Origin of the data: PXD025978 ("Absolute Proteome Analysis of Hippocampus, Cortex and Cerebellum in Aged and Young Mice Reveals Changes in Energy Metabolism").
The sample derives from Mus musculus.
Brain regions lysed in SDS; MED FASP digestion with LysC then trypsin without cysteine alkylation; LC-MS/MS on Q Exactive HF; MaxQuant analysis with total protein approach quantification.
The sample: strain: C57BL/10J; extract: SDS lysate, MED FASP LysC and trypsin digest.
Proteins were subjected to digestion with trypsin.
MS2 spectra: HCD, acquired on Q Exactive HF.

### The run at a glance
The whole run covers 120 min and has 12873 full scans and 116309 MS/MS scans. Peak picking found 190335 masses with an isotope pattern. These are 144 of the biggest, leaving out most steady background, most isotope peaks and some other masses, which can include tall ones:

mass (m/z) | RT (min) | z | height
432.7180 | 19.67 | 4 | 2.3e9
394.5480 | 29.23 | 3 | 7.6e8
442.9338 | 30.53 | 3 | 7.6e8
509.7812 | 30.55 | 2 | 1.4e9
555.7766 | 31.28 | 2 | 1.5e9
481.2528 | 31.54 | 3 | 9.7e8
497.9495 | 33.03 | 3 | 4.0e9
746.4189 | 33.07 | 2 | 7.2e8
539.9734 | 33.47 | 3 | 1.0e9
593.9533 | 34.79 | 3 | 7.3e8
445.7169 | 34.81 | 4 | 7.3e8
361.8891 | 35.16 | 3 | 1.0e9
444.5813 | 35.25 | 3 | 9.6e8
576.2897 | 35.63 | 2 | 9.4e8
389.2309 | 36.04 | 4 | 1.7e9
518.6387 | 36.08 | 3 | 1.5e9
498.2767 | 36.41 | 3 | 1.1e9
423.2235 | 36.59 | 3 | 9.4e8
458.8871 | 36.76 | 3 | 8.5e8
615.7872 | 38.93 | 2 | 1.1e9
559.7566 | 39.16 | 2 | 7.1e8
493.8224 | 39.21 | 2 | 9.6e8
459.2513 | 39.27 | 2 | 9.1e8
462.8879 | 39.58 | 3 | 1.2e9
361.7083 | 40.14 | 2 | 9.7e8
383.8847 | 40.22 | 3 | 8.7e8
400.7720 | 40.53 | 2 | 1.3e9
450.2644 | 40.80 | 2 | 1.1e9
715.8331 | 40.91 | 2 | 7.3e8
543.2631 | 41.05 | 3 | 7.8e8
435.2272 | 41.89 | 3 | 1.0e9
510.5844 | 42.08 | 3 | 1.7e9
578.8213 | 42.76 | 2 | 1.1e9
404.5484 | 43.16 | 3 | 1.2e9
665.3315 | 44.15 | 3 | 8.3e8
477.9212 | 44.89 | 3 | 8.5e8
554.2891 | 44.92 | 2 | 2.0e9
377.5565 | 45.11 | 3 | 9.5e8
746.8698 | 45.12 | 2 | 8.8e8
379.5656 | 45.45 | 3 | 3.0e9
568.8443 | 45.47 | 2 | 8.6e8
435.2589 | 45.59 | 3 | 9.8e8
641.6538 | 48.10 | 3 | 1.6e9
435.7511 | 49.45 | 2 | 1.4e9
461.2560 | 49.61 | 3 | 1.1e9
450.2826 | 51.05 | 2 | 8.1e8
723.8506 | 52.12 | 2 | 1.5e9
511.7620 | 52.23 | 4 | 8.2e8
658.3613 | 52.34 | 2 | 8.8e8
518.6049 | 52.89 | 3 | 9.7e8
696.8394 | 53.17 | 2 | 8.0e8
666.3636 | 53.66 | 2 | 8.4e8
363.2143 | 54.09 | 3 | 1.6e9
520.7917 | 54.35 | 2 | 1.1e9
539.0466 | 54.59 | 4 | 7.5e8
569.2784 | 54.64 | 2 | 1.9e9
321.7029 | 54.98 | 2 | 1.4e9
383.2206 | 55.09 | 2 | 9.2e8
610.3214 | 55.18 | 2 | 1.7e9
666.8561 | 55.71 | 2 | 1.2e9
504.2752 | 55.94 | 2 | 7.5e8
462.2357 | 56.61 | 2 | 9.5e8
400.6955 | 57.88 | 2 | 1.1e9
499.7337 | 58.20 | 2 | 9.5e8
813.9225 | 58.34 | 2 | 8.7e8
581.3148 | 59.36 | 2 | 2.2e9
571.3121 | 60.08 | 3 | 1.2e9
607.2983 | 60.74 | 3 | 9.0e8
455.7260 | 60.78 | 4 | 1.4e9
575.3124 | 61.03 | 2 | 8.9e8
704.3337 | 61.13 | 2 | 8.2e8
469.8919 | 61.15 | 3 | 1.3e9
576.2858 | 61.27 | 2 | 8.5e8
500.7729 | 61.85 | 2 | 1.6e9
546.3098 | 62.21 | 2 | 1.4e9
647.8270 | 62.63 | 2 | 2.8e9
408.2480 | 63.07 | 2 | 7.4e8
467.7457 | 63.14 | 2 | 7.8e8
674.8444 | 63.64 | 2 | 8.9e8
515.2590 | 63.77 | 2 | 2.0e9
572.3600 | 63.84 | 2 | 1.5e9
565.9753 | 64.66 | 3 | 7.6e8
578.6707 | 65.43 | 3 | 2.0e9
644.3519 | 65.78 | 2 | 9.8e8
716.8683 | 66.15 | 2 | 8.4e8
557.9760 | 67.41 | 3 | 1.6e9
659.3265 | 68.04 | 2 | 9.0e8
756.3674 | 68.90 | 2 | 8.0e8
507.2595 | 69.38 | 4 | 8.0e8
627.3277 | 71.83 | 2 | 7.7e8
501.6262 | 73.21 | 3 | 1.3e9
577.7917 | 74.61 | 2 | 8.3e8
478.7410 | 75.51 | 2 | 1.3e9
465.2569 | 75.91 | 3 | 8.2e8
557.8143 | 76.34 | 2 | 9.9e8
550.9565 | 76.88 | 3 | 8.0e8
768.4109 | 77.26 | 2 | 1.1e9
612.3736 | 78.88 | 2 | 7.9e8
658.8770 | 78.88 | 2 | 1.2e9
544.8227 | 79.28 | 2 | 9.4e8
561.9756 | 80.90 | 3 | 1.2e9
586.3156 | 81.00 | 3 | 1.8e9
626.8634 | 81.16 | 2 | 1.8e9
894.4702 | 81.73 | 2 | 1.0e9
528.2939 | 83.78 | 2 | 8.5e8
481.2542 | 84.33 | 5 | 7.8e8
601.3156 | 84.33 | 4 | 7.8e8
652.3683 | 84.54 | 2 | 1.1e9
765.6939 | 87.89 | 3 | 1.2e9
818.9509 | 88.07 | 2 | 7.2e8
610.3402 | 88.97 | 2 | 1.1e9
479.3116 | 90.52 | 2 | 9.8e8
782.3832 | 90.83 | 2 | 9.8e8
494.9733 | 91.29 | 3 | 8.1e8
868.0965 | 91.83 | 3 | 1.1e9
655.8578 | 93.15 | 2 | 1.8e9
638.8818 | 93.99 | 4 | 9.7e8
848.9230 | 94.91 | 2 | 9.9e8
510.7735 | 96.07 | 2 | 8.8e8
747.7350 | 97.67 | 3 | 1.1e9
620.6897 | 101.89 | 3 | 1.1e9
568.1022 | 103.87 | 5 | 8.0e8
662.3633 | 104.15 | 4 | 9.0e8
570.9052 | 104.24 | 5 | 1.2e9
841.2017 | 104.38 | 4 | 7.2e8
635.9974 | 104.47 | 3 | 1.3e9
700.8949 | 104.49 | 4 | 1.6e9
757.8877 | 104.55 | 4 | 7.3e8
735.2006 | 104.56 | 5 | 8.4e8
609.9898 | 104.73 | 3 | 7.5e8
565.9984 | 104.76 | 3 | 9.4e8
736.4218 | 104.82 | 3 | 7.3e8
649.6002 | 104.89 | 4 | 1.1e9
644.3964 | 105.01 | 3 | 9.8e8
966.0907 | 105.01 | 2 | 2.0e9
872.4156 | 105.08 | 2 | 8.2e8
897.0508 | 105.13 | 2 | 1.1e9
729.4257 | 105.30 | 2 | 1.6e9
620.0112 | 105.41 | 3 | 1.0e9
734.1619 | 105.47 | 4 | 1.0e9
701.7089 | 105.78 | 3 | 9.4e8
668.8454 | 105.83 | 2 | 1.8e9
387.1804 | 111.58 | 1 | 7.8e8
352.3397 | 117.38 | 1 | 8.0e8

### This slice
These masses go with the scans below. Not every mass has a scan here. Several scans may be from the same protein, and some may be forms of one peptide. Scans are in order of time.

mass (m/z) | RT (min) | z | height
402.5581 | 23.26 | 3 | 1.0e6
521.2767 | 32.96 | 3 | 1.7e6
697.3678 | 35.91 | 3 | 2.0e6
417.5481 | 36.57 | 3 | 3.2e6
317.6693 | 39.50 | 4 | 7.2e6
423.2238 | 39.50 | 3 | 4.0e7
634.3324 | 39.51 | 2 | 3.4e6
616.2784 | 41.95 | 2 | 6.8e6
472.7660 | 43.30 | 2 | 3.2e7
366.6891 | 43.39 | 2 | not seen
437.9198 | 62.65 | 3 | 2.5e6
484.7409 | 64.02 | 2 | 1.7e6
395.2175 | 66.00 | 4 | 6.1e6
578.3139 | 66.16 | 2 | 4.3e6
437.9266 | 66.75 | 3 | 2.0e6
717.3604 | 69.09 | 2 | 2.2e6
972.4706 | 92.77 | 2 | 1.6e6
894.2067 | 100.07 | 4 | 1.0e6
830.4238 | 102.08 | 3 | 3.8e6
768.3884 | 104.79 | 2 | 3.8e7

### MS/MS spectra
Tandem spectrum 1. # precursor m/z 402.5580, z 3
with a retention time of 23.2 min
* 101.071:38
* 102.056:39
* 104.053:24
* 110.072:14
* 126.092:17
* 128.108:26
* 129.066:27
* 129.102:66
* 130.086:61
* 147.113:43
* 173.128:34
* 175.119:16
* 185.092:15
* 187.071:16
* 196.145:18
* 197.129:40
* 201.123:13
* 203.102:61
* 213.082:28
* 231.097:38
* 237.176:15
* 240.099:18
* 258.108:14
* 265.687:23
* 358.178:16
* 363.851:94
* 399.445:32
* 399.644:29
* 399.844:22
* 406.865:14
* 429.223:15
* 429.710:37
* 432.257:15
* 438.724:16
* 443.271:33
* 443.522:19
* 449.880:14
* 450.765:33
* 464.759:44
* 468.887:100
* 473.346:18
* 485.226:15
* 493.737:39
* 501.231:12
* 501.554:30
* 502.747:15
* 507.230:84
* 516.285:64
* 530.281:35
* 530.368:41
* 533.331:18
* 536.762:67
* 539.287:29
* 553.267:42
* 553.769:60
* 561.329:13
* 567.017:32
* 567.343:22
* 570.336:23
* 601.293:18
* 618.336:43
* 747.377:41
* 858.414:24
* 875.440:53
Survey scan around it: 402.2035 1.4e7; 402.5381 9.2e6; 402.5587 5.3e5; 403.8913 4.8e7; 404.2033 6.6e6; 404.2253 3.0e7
Ion assignments: no assignments
Rank 1: no confident match

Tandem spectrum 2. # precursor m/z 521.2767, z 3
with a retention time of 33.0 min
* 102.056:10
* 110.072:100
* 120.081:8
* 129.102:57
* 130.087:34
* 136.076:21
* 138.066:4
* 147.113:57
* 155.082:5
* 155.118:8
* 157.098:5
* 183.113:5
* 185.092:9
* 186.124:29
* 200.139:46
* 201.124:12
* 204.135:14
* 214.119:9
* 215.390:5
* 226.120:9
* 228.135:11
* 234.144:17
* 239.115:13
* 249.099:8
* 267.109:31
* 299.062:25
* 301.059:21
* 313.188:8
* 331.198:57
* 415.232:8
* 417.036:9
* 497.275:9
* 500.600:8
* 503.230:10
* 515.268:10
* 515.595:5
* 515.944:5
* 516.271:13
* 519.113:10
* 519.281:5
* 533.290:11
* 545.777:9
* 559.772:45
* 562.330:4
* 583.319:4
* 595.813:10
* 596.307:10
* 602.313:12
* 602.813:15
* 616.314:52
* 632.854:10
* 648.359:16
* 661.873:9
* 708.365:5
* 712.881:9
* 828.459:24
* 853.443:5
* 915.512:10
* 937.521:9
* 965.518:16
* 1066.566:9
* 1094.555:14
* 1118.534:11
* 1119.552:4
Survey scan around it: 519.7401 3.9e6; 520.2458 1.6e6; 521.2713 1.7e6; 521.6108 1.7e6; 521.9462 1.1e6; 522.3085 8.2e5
Ion assignments: 147.11 is y1 +K, 234.14 is y2 +S, 331.20 is y3 +P, 562.33 is y11^2, 648.36 is y13^2 +GD, 712.88 is y14^2 +E, 267.11 is b2 +HE, 503.23 is b10^2, 1118.53 is b11 +L, 559.77 is b11^2, 616.31 is b12^2 +I, 129.10 is y1-H2O, 130.09 is y1-NH3, 313.19 is y3-H2O, 157.10 is y3-H2O^2, 249.10 is b2-H2O, 239.12 is a2, 515.27 is p-H2O^3, 515.60 is p-NH3^3, 185.09 is int. PS, 102.06 is immonium E, 110.07 is immonium H
Rank 1: HEGDANPRAGLIPSK (confident, 99%)
Protein: MAGUK p55 subfamily member 7 (Mpp7, Q8BVD5)

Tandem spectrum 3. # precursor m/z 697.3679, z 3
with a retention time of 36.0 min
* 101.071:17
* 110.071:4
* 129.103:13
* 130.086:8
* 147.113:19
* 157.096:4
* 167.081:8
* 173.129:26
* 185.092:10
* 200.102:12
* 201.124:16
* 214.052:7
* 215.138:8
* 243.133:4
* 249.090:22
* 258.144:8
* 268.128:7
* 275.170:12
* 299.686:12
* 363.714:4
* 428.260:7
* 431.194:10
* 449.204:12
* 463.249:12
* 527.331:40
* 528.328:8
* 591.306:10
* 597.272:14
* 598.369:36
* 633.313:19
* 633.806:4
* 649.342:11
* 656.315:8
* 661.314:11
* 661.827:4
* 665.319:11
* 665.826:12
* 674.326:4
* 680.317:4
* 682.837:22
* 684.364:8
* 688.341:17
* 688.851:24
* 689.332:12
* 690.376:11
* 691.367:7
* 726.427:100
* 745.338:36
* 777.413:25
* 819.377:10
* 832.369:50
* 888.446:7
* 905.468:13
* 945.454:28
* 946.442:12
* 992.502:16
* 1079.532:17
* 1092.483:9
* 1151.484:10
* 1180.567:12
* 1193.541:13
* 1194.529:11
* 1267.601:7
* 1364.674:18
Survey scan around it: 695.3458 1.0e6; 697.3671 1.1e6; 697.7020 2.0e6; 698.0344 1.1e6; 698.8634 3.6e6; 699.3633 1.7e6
Ion assignments: 147.11 is y1 +K, 275.17 is y3 +GA, 463.25 is y5 +TS, 591.31 is y6 +Q, 690.38 is y7 +V, 777.41 is y8 +S, 905.47 is y9 +Q, 992.50 is y10 +S, 1079.53 is y11 +S, 1180.57 is y12 +T, 1267.60 is y13 +S, 1364.67 is y14 +P, 682.84 is y14^2, 888.45 is y18^2, 428.26 is b4, 527.33 is b5 +V, 598.37 is b6 +A, 299.69 is b6^2, 726.43 is b7 +Q, 363.71 is b7^2, 129.10 is y1-H2O, 130.09 is y1-NH3, 201.12 is y2-NH3, 258.14 is y3-NH3, 674.33 is y14-NH3^2, 691.37 is p-H2O^3, 157.10 is int. PS-CO, 167.08 is int. PS-H2O, 185.09 is int. PS, 200.10 is int. AQ, 101.07 is immonium Q
Rank 1: RASLVAQPSTSSQSVQTSGAK (confident, 99%)
Protein: SAYSvFN domain-containing protein 1 (Saysd1, Q8K190)

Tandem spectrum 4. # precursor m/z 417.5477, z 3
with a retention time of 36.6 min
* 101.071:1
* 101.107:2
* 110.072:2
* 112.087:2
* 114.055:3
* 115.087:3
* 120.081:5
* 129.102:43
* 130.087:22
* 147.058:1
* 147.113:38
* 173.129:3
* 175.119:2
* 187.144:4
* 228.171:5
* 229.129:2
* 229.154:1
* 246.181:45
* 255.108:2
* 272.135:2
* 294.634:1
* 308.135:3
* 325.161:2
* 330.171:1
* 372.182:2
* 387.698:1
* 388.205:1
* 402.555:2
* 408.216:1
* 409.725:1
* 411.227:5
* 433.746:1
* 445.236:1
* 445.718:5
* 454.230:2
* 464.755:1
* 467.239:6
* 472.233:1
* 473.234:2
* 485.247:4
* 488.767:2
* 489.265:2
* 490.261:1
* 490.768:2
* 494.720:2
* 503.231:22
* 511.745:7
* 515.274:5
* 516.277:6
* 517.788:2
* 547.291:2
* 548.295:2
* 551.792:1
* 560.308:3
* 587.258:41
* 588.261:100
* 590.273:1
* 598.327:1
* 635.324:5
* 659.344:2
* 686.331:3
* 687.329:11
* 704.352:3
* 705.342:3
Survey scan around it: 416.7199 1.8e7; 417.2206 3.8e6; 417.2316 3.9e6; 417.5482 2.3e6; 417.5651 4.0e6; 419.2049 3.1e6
Ion assignments: 147.11 is y1 +K, 246.18 is y2 +V, 272.14 is b2 +DR, 587.26 is b5 +FQ(-nh3)G, 372.18 is b6^2 +R, 445.72 is b7^2 +F, 503.23 is b8^2 +D, 129.10 is y1-H2O, 130.09 is y1-NH3, 228.17 is y2-H2O, 229.15 is y2-NH3, 255.11 is b2-NH3, 494.72 is b8-NH3^2, 325.16 is int. Q(-nh3)GR, 472.23 is int. RFQ(-nh3)G, 101.11 is immonium K, 112.09 is immonium R-NH3, 120.08 is immonium F
Rank 1: DRFQ(-nh3)GRFDVK (likely, 70%)
Protein: Sodium/potassium-transporting ATPase subunit beta-1 (Atp1b1, P14094), if the peptide is right

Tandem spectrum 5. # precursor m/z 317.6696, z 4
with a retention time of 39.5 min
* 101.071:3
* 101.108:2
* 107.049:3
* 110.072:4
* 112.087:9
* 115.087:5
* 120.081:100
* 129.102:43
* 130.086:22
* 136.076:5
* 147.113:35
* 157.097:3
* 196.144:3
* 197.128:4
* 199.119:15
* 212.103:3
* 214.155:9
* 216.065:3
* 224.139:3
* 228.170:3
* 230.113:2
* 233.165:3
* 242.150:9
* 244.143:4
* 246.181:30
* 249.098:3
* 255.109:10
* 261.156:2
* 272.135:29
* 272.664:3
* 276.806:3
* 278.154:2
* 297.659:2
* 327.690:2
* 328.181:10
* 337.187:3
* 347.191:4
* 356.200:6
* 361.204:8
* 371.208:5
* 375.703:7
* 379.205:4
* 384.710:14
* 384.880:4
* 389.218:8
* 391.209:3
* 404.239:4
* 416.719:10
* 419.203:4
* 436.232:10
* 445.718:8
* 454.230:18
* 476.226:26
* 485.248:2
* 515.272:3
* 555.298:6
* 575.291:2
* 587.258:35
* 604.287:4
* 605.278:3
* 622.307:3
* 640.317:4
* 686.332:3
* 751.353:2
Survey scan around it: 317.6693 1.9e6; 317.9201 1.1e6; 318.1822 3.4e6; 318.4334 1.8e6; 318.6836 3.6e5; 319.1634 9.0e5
Ion assignments: 147.11 is y1 +K, 246.18 is y2 +V, 361.20 is y3 +D, 384.88 is y9^3, 272.14 is b2 +DR, 419.20 is b3 +F, 604.29 is b5 +QG, 454.23 is b7^2 +RF, 129.10 is y1-H2O, 130.09 is y1-NH3, 228.17 is y2-H2O, 416.72 is y7-NH3^2, 255.11 is b2-NH3, 587.26 is b5-NH3, 445.72 is b7-NH3^2, 244.14 is a2, 391.21 is a3, 476.23 is int. GRFD, 101.07 is immonium Q, 101.11 is immonium K, 112.09 is immonium R-NH3, 120.08 is immonium F
Rank 1: DRFQGRFDVK (confident, 99%)
Protein: Sodium/potassium-transporting ATPase subunit beta-1 (Atp1b1, P14094)

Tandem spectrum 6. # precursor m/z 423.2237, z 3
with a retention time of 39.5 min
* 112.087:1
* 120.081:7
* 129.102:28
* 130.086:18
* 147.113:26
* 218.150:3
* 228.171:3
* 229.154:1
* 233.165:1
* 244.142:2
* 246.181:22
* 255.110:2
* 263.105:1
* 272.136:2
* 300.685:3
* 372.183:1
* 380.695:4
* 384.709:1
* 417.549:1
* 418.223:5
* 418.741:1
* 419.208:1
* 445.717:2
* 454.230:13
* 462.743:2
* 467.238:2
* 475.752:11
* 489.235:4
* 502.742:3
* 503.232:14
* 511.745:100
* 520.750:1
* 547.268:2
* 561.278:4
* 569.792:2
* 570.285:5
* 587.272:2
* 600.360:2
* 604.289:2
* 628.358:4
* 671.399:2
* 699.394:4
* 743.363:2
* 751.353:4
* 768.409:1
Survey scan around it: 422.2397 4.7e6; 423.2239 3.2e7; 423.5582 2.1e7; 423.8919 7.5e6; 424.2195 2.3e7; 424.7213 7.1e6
Same neutral mass as scan 5, in a different charge state and at about the same time. The peaks in common include that scan's b2, b3, b5, b7^2, y1 and y2.
Ion assignments: 147.11 is y1 +K, 246.18 is y2 +V, 272.14 is b2 +DR, 419.21 is b3 +F, 547.27 is b4 +Q, 604.29 is b5 +G, 380.70 is b6^2 +R, 454.23 is b7^2 +F, 511.75 is b8^2 +D, 561.28 is b9^2 +V, 129.10 is y1-H2O, 130.09 is y1-NH3, 228.17 is y2-H2O, 229.15 is y2-NH3, 255.11 is b2-NH3, 743.36 is b6-NH3, 372.18 is b6-NH3^2, 445.72 is b7-NH3^2, 502.74 is b8-H2O^2, 503.23 is b8-NH3^2, 244.14 is a2, 417.55 is p-NH3^3, 263.11 is int. FD, 112.09 is immonium R-NH3, 120.08 is immonium F
Rank 1: DRFQGRFDVK (confident, 99%)
Protein: Sodium/potassium-transporting ATPase subunit beta-1 (Atp1b1, P14094)

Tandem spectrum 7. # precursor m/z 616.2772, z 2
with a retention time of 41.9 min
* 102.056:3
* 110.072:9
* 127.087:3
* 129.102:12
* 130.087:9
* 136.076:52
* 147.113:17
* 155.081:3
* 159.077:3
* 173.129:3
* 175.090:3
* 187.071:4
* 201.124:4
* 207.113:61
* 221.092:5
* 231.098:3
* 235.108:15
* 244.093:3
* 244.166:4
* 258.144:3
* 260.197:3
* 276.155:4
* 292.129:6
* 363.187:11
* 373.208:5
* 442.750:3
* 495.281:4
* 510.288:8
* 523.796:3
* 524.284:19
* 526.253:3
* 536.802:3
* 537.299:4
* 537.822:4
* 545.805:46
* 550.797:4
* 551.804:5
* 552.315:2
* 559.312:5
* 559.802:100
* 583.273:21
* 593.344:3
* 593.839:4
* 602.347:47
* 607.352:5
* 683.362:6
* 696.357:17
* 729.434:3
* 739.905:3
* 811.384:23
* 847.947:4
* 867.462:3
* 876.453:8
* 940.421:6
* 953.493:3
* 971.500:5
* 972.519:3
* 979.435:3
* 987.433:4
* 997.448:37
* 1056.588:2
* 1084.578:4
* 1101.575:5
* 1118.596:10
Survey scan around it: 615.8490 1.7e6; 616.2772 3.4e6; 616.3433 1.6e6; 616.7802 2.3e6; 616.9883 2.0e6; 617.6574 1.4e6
Ion assignments: 147.11 is y1 +K, 276.16 is y2 +E, 363.19 is y3 +S, 526.25 is y4 +Y, 583.27 is y5 +G, 696.36 is y6 +I, 811.38 is y7 +N(deam), 940.42 is y8 +E, 997.45 is y9 +G, 235.11 is b2 +AY, 292.13 is b3 +G, 129.10 is y1-H2O, 130.09 is y1-NH3, 258.14 is y2-H2O, 979.44 is y9-H2O, 207.11 is a2, 159.08 is int. GE-CO, 187.07 is int. GE, 221.09 is int. YG, 102.06 is immonium E, 136.08 is immonium Y
Rank 1: AYGEN(deam)IGYSEK (confident, 99%)
Protein: Sodium/potassium-transporting ATPase subunit beta-1 (Atp1b1, P14094)

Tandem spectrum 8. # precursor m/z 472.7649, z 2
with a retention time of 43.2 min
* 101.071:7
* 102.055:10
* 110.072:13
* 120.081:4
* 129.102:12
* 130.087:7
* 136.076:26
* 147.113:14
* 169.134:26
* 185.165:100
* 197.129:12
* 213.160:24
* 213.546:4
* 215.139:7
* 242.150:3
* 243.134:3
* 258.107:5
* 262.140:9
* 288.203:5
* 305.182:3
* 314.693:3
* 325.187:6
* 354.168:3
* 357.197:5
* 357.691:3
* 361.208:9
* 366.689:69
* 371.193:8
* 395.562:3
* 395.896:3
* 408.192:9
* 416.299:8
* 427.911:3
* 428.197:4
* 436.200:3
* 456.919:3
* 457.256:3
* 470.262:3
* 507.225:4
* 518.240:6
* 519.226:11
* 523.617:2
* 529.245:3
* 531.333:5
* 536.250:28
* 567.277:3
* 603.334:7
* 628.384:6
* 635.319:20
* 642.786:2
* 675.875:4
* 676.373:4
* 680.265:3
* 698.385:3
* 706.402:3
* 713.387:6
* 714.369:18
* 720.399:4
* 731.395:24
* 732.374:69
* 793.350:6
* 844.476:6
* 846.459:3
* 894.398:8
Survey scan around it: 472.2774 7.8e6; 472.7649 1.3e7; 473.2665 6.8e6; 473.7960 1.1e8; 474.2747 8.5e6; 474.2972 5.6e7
Ion assignments: 147.11 is y1 +K, 305.18 is y3 +TG, 408.19 is y4 +C, 536.25 is y5 +Q, 635.32 is y6 +V, 732.37 is y7 +P, 366.69 is y7^2, 213.16 is b2 +VL, 129.10 is y1-H2O, 130.09 is y1-NH3, 518.24 is y5-H2O, 519.23 is y5-NH3, 185.17 is a2, 169.13 is int. PV-CO, 197.13 is int. PV, 325.19 is int. PVQ, 428.20 is int. PVQC, 529.25 is int. PVQCT, 101.07 is immonium Q
Rank 1: VLPVQCTGK (confident, 99%)
Protein: Sodium/potassium-transporting ATPase subunit beta-1 (Atp1b1, P14094)

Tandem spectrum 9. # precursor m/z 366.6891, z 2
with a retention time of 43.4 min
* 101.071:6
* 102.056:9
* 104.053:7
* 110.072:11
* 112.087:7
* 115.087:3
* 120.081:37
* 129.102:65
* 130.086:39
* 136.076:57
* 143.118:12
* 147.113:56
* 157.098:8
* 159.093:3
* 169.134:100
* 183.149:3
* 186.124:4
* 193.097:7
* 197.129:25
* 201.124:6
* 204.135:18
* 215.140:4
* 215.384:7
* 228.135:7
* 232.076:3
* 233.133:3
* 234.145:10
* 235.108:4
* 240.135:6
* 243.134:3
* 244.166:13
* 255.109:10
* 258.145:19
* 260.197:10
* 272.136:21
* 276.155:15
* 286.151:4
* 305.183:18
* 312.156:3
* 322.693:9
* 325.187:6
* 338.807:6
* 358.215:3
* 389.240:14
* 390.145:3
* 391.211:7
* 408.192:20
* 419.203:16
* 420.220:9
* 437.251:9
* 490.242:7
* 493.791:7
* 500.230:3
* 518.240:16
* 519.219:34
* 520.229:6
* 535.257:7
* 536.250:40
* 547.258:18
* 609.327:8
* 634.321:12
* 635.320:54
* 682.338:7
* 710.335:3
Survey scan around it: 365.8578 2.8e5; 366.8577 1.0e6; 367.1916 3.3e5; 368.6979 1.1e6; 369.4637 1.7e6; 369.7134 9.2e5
Compared with scan 8, the neutral mass is about 212.15 Da lighter. The peaks in common include scan 8's y1, y3, y4, y5 and y6.
Ion assignments: 147.11 is y1 +K, 204.14 is y2 +G, 305.18 is y3 +T, 408.19 is y4 +C, 536.25 is y5 +Q, 635.32 is y6 +V, 197.13 is b2 +PV, 325.19 is b3 +Q, 129.10 is y1-H2O, 130.09 is y1-NH3, 186.12 is y2-H2O, 518.24 is y5-H2O, 519.22 is y5-NH3, 169.13 is a2, 228.14 is int. VQ, 232.08 is int. QC, 390.15 is int. QCTG, 101.07 is immonium Q
Rank 1: PVQCTGK (confident, 99%)
Protein: Sodium/potassium-transporting ATPase subunit beta-1 (Atp1b1, P14094)

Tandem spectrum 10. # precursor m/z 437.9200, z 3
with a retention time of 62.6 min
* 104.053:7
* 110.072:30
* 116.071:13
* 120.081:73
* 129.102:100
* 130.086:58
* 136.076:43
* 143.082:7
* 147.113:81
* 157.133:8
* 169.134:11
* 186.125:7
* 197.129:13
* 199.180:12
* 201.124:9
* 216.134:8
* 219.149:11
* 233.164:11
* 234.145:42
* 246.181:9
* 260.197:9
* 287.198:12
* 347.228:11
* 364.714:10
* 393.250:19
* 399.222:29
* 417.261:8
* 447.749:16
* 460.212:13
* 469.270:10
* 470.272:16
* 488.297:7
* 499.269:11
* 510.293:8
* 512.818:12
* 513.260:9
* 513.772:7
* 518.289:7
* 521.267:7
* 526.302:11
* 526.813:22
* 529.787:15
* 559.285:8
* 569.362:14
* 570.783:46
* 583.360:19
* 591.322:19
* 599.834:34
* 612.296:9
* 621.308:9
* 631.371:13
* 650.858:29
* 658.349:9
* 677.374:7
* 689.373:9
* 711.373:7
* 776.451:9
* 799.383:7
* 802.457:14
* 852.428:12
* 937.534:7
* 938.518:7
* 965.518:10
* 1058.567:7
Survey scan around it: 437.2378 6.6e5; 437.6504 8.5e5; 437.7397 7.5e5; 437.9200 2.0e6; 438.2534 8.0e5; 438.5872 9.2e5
Ion assignments: 147.11 is y1 +K, 234.15 is y2 +S, 347.23 is y3 +I, 510.29 is y4 +Y, 711.37 is y6 +SN, 526.30 is y9^2 +RLA, 599.83 is y10^2 +F, 417.26 is b3 +LFR, 802.46 is b7, 965.52 is b8 +Y, 129.10 is y1-H2O, 130.09 is y1-NH3, 216.13 is y2-H2O, 591.32 is y10-NH3^2, 233.16 is a2, 201.12 is int. IS, 488.30 is int. FRLA, 120.08 is immonium F, 136.08 is immonium Y
Rank 1: LFRLASNYISK (confident, 99%)
Protein: Acyl-coenzyme A thioesterase MBLAC2 (Mblac2, Q8BL86)

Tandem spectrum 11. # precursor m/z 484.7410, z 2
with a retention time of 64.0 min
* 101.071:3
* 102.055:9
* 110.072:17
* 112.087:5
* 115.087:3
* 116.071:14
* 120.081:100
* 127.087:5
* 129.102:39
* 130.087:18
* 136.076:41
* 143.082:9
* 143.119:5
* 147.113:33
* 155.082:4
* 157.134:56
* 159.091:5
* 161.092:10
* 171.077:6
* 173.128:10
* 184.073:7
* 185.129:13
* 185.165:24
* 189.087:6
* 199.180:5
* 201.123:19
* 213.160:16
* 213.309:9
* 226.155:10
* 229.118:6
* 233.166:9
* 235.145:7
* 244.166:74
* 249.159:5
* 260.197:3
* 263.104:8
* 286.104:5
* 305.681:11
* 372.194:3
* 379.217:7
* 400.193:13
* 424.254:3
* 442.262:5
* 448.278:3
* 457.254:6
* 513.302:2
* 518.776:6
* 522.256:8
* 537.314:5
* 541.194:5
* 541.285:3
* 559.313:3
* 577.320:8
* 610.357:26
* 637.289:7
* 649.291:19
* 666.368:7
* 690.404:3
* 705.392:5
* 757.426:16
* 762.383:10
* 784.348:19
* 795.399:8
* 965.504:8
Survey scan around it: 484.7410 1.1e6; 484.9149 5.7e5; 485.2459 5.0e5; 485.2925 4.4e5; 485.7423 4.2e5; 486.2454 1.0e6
Ion assignments: 147.11 is y1 +K, 244.17 is y2 +P, 522.26 is y4 +YD, 637.29 is y5 +D, 784.35 is y6 +F, 185.13 is b2 +AL, 129.10 is y1-H2O, 130.09 is y1-NH3, 226.16 is y2-H2O, 157.13 is a2, 263.10 is int. FD, 541.19 is int. FDYD, 120.08 is immonium F, 136.08 is immonium Y
Rank 1: ALFDYDPK (confident, 98%)
Protein: MAGUK p55 subfamily member 7 (Mpp7, Q8BVD5)

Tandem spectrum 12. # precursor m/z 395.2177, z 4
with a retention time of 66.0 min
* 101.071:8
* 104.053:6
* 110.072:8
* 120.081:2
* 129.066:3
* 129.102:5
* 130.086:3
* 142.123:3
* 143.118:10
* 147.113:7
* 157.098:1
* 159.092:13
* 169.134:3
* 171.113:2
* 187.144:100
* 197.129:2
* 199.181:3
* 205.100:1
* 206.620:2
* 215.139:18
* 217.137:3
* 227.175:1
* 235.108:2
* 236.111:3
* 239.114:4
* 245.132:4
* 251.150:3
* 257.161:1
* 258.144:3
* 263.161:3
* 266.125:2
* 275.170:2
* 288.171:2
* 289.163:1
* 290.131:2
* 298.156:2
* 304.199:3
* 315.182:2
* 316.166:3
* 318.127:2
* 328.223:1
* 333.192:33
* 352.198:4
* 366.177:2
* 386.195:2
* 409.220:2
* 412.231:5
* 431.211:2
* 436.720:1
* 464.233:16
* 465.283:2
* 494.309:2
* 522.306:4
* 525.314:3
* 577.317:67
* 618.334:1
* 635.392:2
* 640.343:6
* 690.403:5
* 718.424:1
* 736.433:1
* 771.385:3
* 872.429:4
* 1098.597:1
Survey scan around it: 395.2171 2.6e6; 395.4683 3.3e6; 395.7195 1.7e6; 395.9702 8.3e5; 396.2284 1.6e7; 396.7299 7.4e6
Ion assignments: 147.11 is y1 +K, 275.17 is y2 +Q, 412.23 is y3 +H, 206.62 is y3^2, 525.31 is y4 +L, 263.16 is y4^2, 640.34 is y5 +D, 771.39 is y6 +M, 386.20 is y6^2, 872.43 is y7 +T, 436.72 is y7^2, 1098.60 is y9 +LI, 618.33 is y10^2 +H, 129.07 is b2 +AG, 129.10 is y1-H2O, 130.09 is y1-NH3, 257.16 is y2-H2O, 258.14 is y2-NH3, 288.17 is b6-H2O^2, 101.07 is a2, 104.05 is immonium M, 110.07 is immonium H
Rank 1: AGLTHLITMDLHQK (likely, 65%); alternatively AGLTHIITMDLHQK (unlikely, 35%)
Protein: Phosphoribosyl pyrophosphate synthase-associated protein 2 (Prpsap2, Q8R574) (or a close relative)

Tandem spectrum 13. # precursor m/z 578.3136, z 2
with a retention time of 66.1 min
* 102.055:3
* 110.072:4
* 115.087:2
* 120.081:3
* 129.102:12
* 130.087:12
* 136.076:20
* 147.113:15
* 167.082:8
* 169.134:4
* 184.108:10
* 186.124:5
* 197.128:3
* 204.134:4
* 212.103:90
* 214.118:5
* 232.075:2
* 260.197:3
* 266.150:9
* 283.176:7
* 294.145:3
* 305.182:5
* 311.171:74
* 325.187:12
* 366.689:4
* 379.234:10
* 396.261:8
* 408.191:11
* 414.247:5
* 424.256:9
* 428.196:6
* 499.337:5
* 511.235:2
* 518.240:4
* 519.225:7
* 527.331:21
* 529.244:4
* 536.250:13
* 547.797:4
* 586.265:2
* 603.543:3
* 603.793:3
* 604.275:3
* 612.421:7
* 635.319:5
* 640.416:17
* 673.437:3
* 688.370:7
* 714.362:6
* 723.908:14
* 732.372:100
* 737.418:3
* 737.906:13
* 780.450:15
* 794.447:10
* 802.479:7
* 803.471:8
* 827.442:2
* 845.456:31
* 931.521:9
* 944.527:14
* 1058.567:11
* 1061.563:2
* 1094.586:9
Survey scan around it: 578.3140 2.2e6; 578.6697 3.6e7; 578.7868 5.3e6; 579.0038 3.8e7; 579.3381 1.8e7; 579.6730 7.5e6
Against scan 8, the neutral mass is about 211.10 Da heavier. The peaks in common include scan 8's y1, y3, y4, y5, y6, y7 and y7^2. Moved by the same mass: that scan's b2 to 424.26 (b4 here).
Ion assignments: 147.11 is y1 +K, 204.13 is y2 +G, 305.18 is y3 +T, 408.19 is y4 +C, 536.25 is y5 +Q, 635.32 is y6 +V, 732.37 is y7 +P, 366.69 is y7^2, 845.46 is y8 +L, 944.53 is y9 +V, 1058.57 is y10 +N, 212.10 is b2 +PN, 311.17 is b3 +V, 424.26 is b4 +L, 129.10 is y1-H2O, 130.09 is y1-NH3, 186.12 is y2-H2O, 518.24 is y5-H2O, 519.23 is y5-NH3, 714.36 is y7-H2O, 827.44 is y8-H2O, 294.15 is b3-NH3, 184.11 is a2, 283.18 is a3, 396.26 is a4, 169.13 is int. PV-CO, 197.13 is int. PV, 214.12 is int. NV, 232.08 is int. QC, 325.19 is int. PVQ, 428.20 is int. PVQC, 529.24 is int. PVQCT, 586.27 is int. PVQCTG
Rank 1: PNVLPVQCTGK (confident, 99%)
Protein: Sodium/potassium-transporting ATPase subunit beta-1 (Atp1b1, P14094)

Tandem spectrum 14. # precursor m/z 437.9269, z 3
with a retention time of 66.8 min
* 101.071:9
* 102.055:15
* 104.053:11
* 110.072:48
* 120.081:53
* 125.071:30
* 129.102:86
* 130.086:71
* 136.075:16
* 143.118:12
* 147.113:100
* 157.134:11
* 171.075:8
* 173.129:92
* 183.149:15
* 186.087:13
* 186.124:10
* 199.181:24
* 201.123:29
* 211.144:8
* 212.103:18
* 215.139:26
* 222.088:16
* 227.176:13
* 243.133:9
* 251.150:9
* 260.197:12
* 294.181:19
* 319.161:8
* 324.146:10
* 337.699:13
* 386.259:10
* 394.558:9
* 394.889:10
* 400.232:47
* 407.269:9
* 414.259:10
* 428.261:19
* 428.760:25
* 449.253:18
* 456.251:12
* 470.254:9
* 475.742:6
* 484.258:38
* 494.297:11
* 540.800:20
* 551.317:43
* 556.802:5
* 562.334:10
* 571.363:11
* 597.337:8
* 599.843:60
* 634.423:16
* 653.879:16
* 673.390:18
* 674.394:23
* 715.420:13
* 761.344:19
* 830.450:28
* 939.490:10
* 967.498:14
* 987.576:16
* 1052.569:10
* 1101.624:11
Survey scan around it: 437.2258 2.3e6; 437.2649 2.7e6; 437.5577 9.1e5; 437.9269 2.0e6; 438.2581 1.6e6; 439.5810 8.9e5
Ion assignments: 147.11 is y1 +K, 260.20 is y2 +L, 386.26 is y6^2, 987.58 is y8 +SE, 494.30 is y8^2, 1101.62 is y9 +N, 551.32 is y9^2, 599.84 is y10^2 +P, 400.23 is y10^3, 211.14 is b2 +LP, 939.49 is b8, 470.25 is b8^2, 1052.57 is b9 +L, 129.10 is y1-H2O, 130.09 is y1-NH3, 183.15 is a2, 102.06 is immonium E
Rank 1: LPNSEIRELLK (confident, 99%)
Protein: MAGUK p55 subfamily member 7 (Mpp7, Q8BVD5)

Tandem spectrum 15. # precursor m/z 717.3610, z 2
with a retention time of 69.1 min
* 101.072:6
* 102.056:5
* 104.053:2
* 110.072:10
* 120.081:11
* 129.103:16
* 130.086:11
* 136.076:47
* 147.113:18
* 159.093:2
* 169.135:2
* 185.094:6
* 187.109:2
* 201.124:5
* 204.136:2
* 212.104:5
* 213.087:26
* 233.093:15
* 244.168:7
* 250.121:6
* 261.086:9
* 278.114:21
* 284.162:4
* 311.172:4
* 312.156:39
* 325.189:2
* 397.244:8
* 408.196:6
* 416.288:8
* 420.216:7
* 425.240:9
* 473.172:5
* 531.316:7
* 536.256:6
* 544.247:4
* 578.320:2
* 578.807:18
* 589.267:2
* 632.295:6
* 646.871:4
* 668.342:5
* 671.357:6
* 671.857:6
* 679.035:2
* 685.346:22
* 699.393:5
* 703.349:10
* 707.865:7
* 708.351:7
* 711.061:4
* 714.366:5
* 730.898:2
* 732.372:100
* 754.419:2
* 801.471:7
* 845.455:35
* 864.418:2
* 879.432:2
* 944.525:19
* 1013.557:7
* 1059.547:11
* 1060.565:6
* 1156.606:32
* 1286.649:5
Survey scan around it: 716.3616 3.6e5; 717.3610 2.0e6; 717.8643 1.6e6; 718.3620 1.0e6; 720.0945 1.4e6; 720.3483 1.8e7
Against scan 13, this peptide measures about 278.09 Da heavier. The peaks in common include scan 13's y1, y2, y4, y5, y7, y8 and y9. Shifted by that mass: that scan's b3 to 589.27 (b5 here).
Ion assignments: 147.11 is y1 +K, 204.14 is y2 +G, 408.20 is y4 +CT, 536.26 is y5 +Q, 732.37 is y7 +PV, 845.46 is y8 +L, 944.53 is y9 +V, 1059.55 is y10 +N(deam), 1156.61 is y11 +P, 578.81 is y11^2, 278.11 is b2 +YN, 589.27 is b5 +PN(deam)V, 129.10 is y1-H2O, 130.09 is y1-NH3, 187.11 is y2-NH3, 714.37 is y7-H2O, 261.09 is b2-NH3, 473.17 is b4-NH3, 250.12 is a2, 708.35 is p-H2O^2, 185.09 is int. PN(deam)-CO, 212.10 is int. NP, 213.09 is int. PN(deam), 312.16 is int. PN(deam)V, 325.19 is int. PVQ, 425.24 is int. PN(deam)VL, 101.07 is immonium Q, 136.08 is immonium Y
Rank 1: YNPN(deam)VLPVQCTGK (confident, 99%)
Protein: Sodium/potassium-transporting ATPase subunit beta-1 (Atp1b1, P14094)

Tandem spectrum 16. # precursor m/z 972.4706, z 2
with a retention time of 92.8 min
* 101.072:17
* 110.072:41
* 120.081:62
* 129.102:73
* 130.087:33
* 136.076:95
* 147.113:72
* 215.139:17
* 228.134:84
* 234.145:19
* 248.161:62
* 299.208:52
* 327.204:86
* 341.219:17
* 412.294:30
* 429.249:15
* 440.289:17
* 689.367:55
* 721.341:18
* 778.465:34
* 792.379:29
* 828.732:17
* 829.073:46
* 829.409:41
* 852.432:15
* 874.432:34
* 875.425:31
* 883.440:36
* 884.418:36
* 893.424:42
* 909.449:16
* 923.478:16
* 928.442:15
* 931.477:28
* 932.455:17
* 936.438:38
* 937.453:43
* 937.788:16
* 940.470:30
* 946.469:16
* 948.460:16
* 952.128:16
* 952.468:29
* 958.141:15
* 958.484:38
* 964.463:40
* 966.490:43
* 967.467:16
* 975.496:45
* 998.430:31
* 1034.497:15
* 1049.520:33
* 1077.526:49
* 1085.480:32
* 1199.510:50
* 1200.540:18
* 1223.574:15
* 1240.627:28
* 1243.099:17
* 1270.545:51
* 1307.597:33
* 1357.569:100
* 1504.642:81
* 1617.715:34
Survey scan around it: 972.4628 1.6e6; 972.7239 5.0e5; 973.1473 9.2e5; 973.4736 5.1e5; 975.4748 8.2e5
Ion assignments: 147.11 is y1 +K, 234.15 is y2 +S, 998.43 is y9, 1199.51 is y11 +NS, 1270.55 is y12 +A, 1357.57 is y13 +S, 1504.64 is y14 +F, 1617.72 is y15 +L, 228.13 is b3 +GGL, 327.20 is b4 +V, 440.29 is b5 +L, 129.10 is y1-H2O, 130.09 is y1-NH3, 299.21 is a4, 412.29 is a5, 120.08 is immonium F
Rank 1: GGLVLFSANSNSSCMELSK (confident, 99%)
Protein: Phosphoribosyl pyrophosphate synthase-associated protein 2 (Prpsap2, Q8R574)

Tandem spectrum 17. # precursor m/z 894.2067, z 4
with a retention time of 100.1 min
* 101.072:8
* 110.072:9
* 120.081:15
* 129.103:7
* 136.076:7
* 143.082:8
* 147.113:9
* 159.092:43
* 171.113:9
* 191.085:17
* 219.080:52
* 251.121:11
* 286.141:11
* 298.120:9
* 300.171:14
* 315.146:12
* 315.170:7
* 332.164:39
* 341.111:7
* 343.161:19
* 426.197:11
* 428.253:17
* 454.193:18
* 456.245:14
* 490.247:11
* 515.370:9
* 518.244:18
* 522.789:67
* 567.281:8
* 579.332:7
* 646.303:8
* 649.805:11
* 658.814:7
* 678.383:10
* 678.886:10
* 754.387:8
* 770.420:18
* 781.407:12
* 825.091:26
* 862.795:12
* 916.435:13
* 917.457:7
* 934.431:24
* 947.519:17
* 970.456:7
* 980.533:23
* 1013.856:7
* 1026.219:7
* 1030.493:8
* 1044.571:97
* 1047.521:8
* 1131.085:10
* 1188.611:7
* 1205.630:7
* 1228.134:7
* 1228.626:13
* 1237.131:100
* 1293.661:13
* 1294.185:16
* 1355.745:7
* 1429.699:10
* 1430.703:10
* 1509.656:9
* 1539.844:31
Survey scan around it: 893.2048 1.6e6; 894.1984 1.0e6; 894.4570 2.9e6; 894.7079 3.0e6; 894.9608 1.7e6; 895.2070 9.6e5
Ion assignments: 147.11 is y1 +K, 515.37 is y4 +VIR, 947.52 is y8, 1044.57 is y9 +P, 522.79 is y9^2, 579.33 is y10^2 +L, 1355.75 is y12 +PT, 678.38 is y12^2, 1539.84 is y14 +PS, 770.42 is y14^2, 980.53 is y18^2, 1131.09 is y21^2 +TAE, 1188.61 is y22^2 +D, 1237.13 is y23^2 +P, 825.09 is y23^3, 862.80 is y24^3 +L, 219.08 is b2 +SM, 332.16 is b3 +L, 518.24 is b4 +W, 646.30 is b5 +Q, 129.10 is y1-H2O, 1228.13 is y23-H2O^2, 1228.63 is y23-NH3^2, 970.46 is b9-H2O, 191.09 is a2, 490.25 is a4, 171.11 is int. GL, 286.14 is int. DGL, 300.17 is int. LW, 315.15 is int. WQ, 343.16 is int. GDGL, 101.07 is immonium Q, 110.07 is immonium H, 159.09 is immonium W, 678.89 is y12^2 M+1
Rank 1: SMLWQGDGLLPDTAEPHSVPSPTLPSTEDVIRK (confident, 99%)
Protein: ARF GTPase-activating protein GIT2 (Git2, Q9JLQ2)

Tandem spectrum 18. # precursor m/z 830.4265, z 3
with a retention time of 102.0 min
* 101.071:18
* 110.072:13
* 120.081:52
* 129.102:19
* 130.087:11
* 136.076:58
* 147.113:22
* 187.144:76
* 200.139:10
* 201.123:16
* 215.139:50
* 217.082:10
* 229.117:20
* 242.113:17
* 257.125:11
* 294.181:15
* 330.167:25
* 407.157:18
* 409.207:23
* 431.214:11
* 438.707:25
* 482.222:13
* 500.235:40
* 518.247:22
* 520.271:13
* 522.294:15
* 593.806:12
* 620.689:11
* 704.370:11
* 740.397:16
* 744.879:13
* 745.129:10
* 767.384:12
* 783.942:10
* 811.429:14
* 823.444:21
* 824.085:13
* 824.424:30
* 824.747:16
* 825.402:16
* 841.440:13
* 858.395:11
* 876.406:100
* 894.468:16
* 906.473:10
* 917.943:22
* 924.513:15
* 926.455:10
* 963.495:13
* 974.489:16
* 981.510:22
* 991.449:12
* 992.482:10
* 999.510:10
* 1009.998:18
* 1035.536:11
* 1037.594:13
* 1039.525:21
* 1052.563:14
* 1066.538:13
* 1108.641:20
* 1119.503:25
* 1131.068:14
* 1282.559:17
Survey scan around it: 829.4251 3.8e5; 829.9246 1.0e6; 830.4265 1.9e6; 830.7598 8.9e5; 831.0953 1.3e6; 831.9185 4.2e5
Ion assignments: 147.11 is y1 +K, 876.41 is y9, 438.71 is y9^2, 991.45 is y10 +D, 1119.50 is y12 +GA, 1282.56 is y13 +Y, 257.13 is b3 +AGQ, 811.43 is b8, 924.51 is b9 +L, 1037.59 is b10 +L, 1108.64 is b11 +A, 129.10 is y1-H2O, 130.09 is y1-NH3, 858.40 is y9-H2O, 101.07 is a2, 824.42 is p-H2O^3, 824.75 is p-NH3^3, 407.16 is int. YGAD, 136.08 is immonium Y
Rank 1: AGQILQAELLAVYGADPGTQDSSGK (probable, 90%)
Protein: ARF GTPase-activating protein GIT2 (Git2, Q9JLQ2)

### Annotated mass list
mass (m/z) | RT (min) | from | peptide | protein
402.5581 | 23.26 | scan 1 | not assigned | -
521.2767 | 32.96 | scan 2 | HEGDANPRAGLIPSK | Mpp7
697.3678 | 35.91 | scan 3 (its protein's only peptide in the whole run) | RASLVAQPSTSSQSVQTSGAK | Saysd1 (rests on one peptide)
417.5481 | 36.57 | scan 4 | DRFQ(-nh3)GRFDVK (uncertain) | Atp1b1, if the peptide is right
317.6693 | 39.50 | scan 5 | DRFQGRFDVK | Atp1b1
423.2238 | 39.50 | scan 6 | DRFQGRFDVK | Atp1b1
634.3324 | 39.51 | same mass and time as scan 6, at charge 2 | DRFQGRFDVK | Atp1b1
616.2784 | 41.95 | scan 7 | AYGEN(deam)IGYSEK | Atp1b1
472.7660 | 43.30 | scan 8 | VLPVQCTGK | Atp1b1
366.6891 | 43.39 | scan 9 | PVQCTGK | Atp1b1
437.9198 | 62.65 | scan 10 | LFRLASNYISK | Mblac2
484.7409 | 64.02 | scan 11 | ALFDYDPK | Mpp7
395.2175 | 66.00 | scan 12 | AGLTHLITMDLHQK (I or L uncertain) | Prpsap2 (or a close relative)
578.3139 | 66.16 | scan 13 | PNVLPVQCTGK | Atp1b1
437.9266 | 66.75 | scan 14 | LPNSEIRELLK | Mpp7
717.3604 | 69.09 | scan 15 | YNPN(deam)VLPVQCTGK | Atp1b1
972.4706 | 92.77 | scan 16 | GGLVLFSANSNSSCMELSK | Prpsap2
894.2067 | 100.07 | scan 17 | SMLWQGDGLLPDTAEPHSVPSPTLPSTEDVIRK | Git2
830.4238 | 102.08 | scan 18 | AGQILQAELLAVYGADPGTQDSSGK | Git2
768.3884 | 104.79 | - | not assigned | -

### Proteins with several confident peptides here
- Scans 2, 11 and 14: 3 peptides of MAGUK p55 subfamily member 7 (Mpp7, Q8BVD5). These scans cover residues 87-97, 235-242 and 277-291 of its 576 residues.
- Scans 5, 6, 7, 8, 9, 13 and 15: 6 peptides of Sodium/potassium-transporting ATPase subunit beta-1 (Atp1b1, P14094). These scans cover residues 205-217 and 279-299 of its 304 residues. Scan 4 may belong here too.
- Scans 12 and 16: 2 peptides of Phosphoribosyl pyrophosphate synthase-associated protein 2 (Prpsap2, Q8R574). These scans cover residues 18-36 and 137-150 of its 369 residues. 1 of the peptides could also come from a close relative.
- Scans 17 and 18: 2 peptides of ARF GTPase-activating protein GIT2 (Git2, Q9JLQ2). These scans cover residues 177-201 and 563-595 of its 708 residues.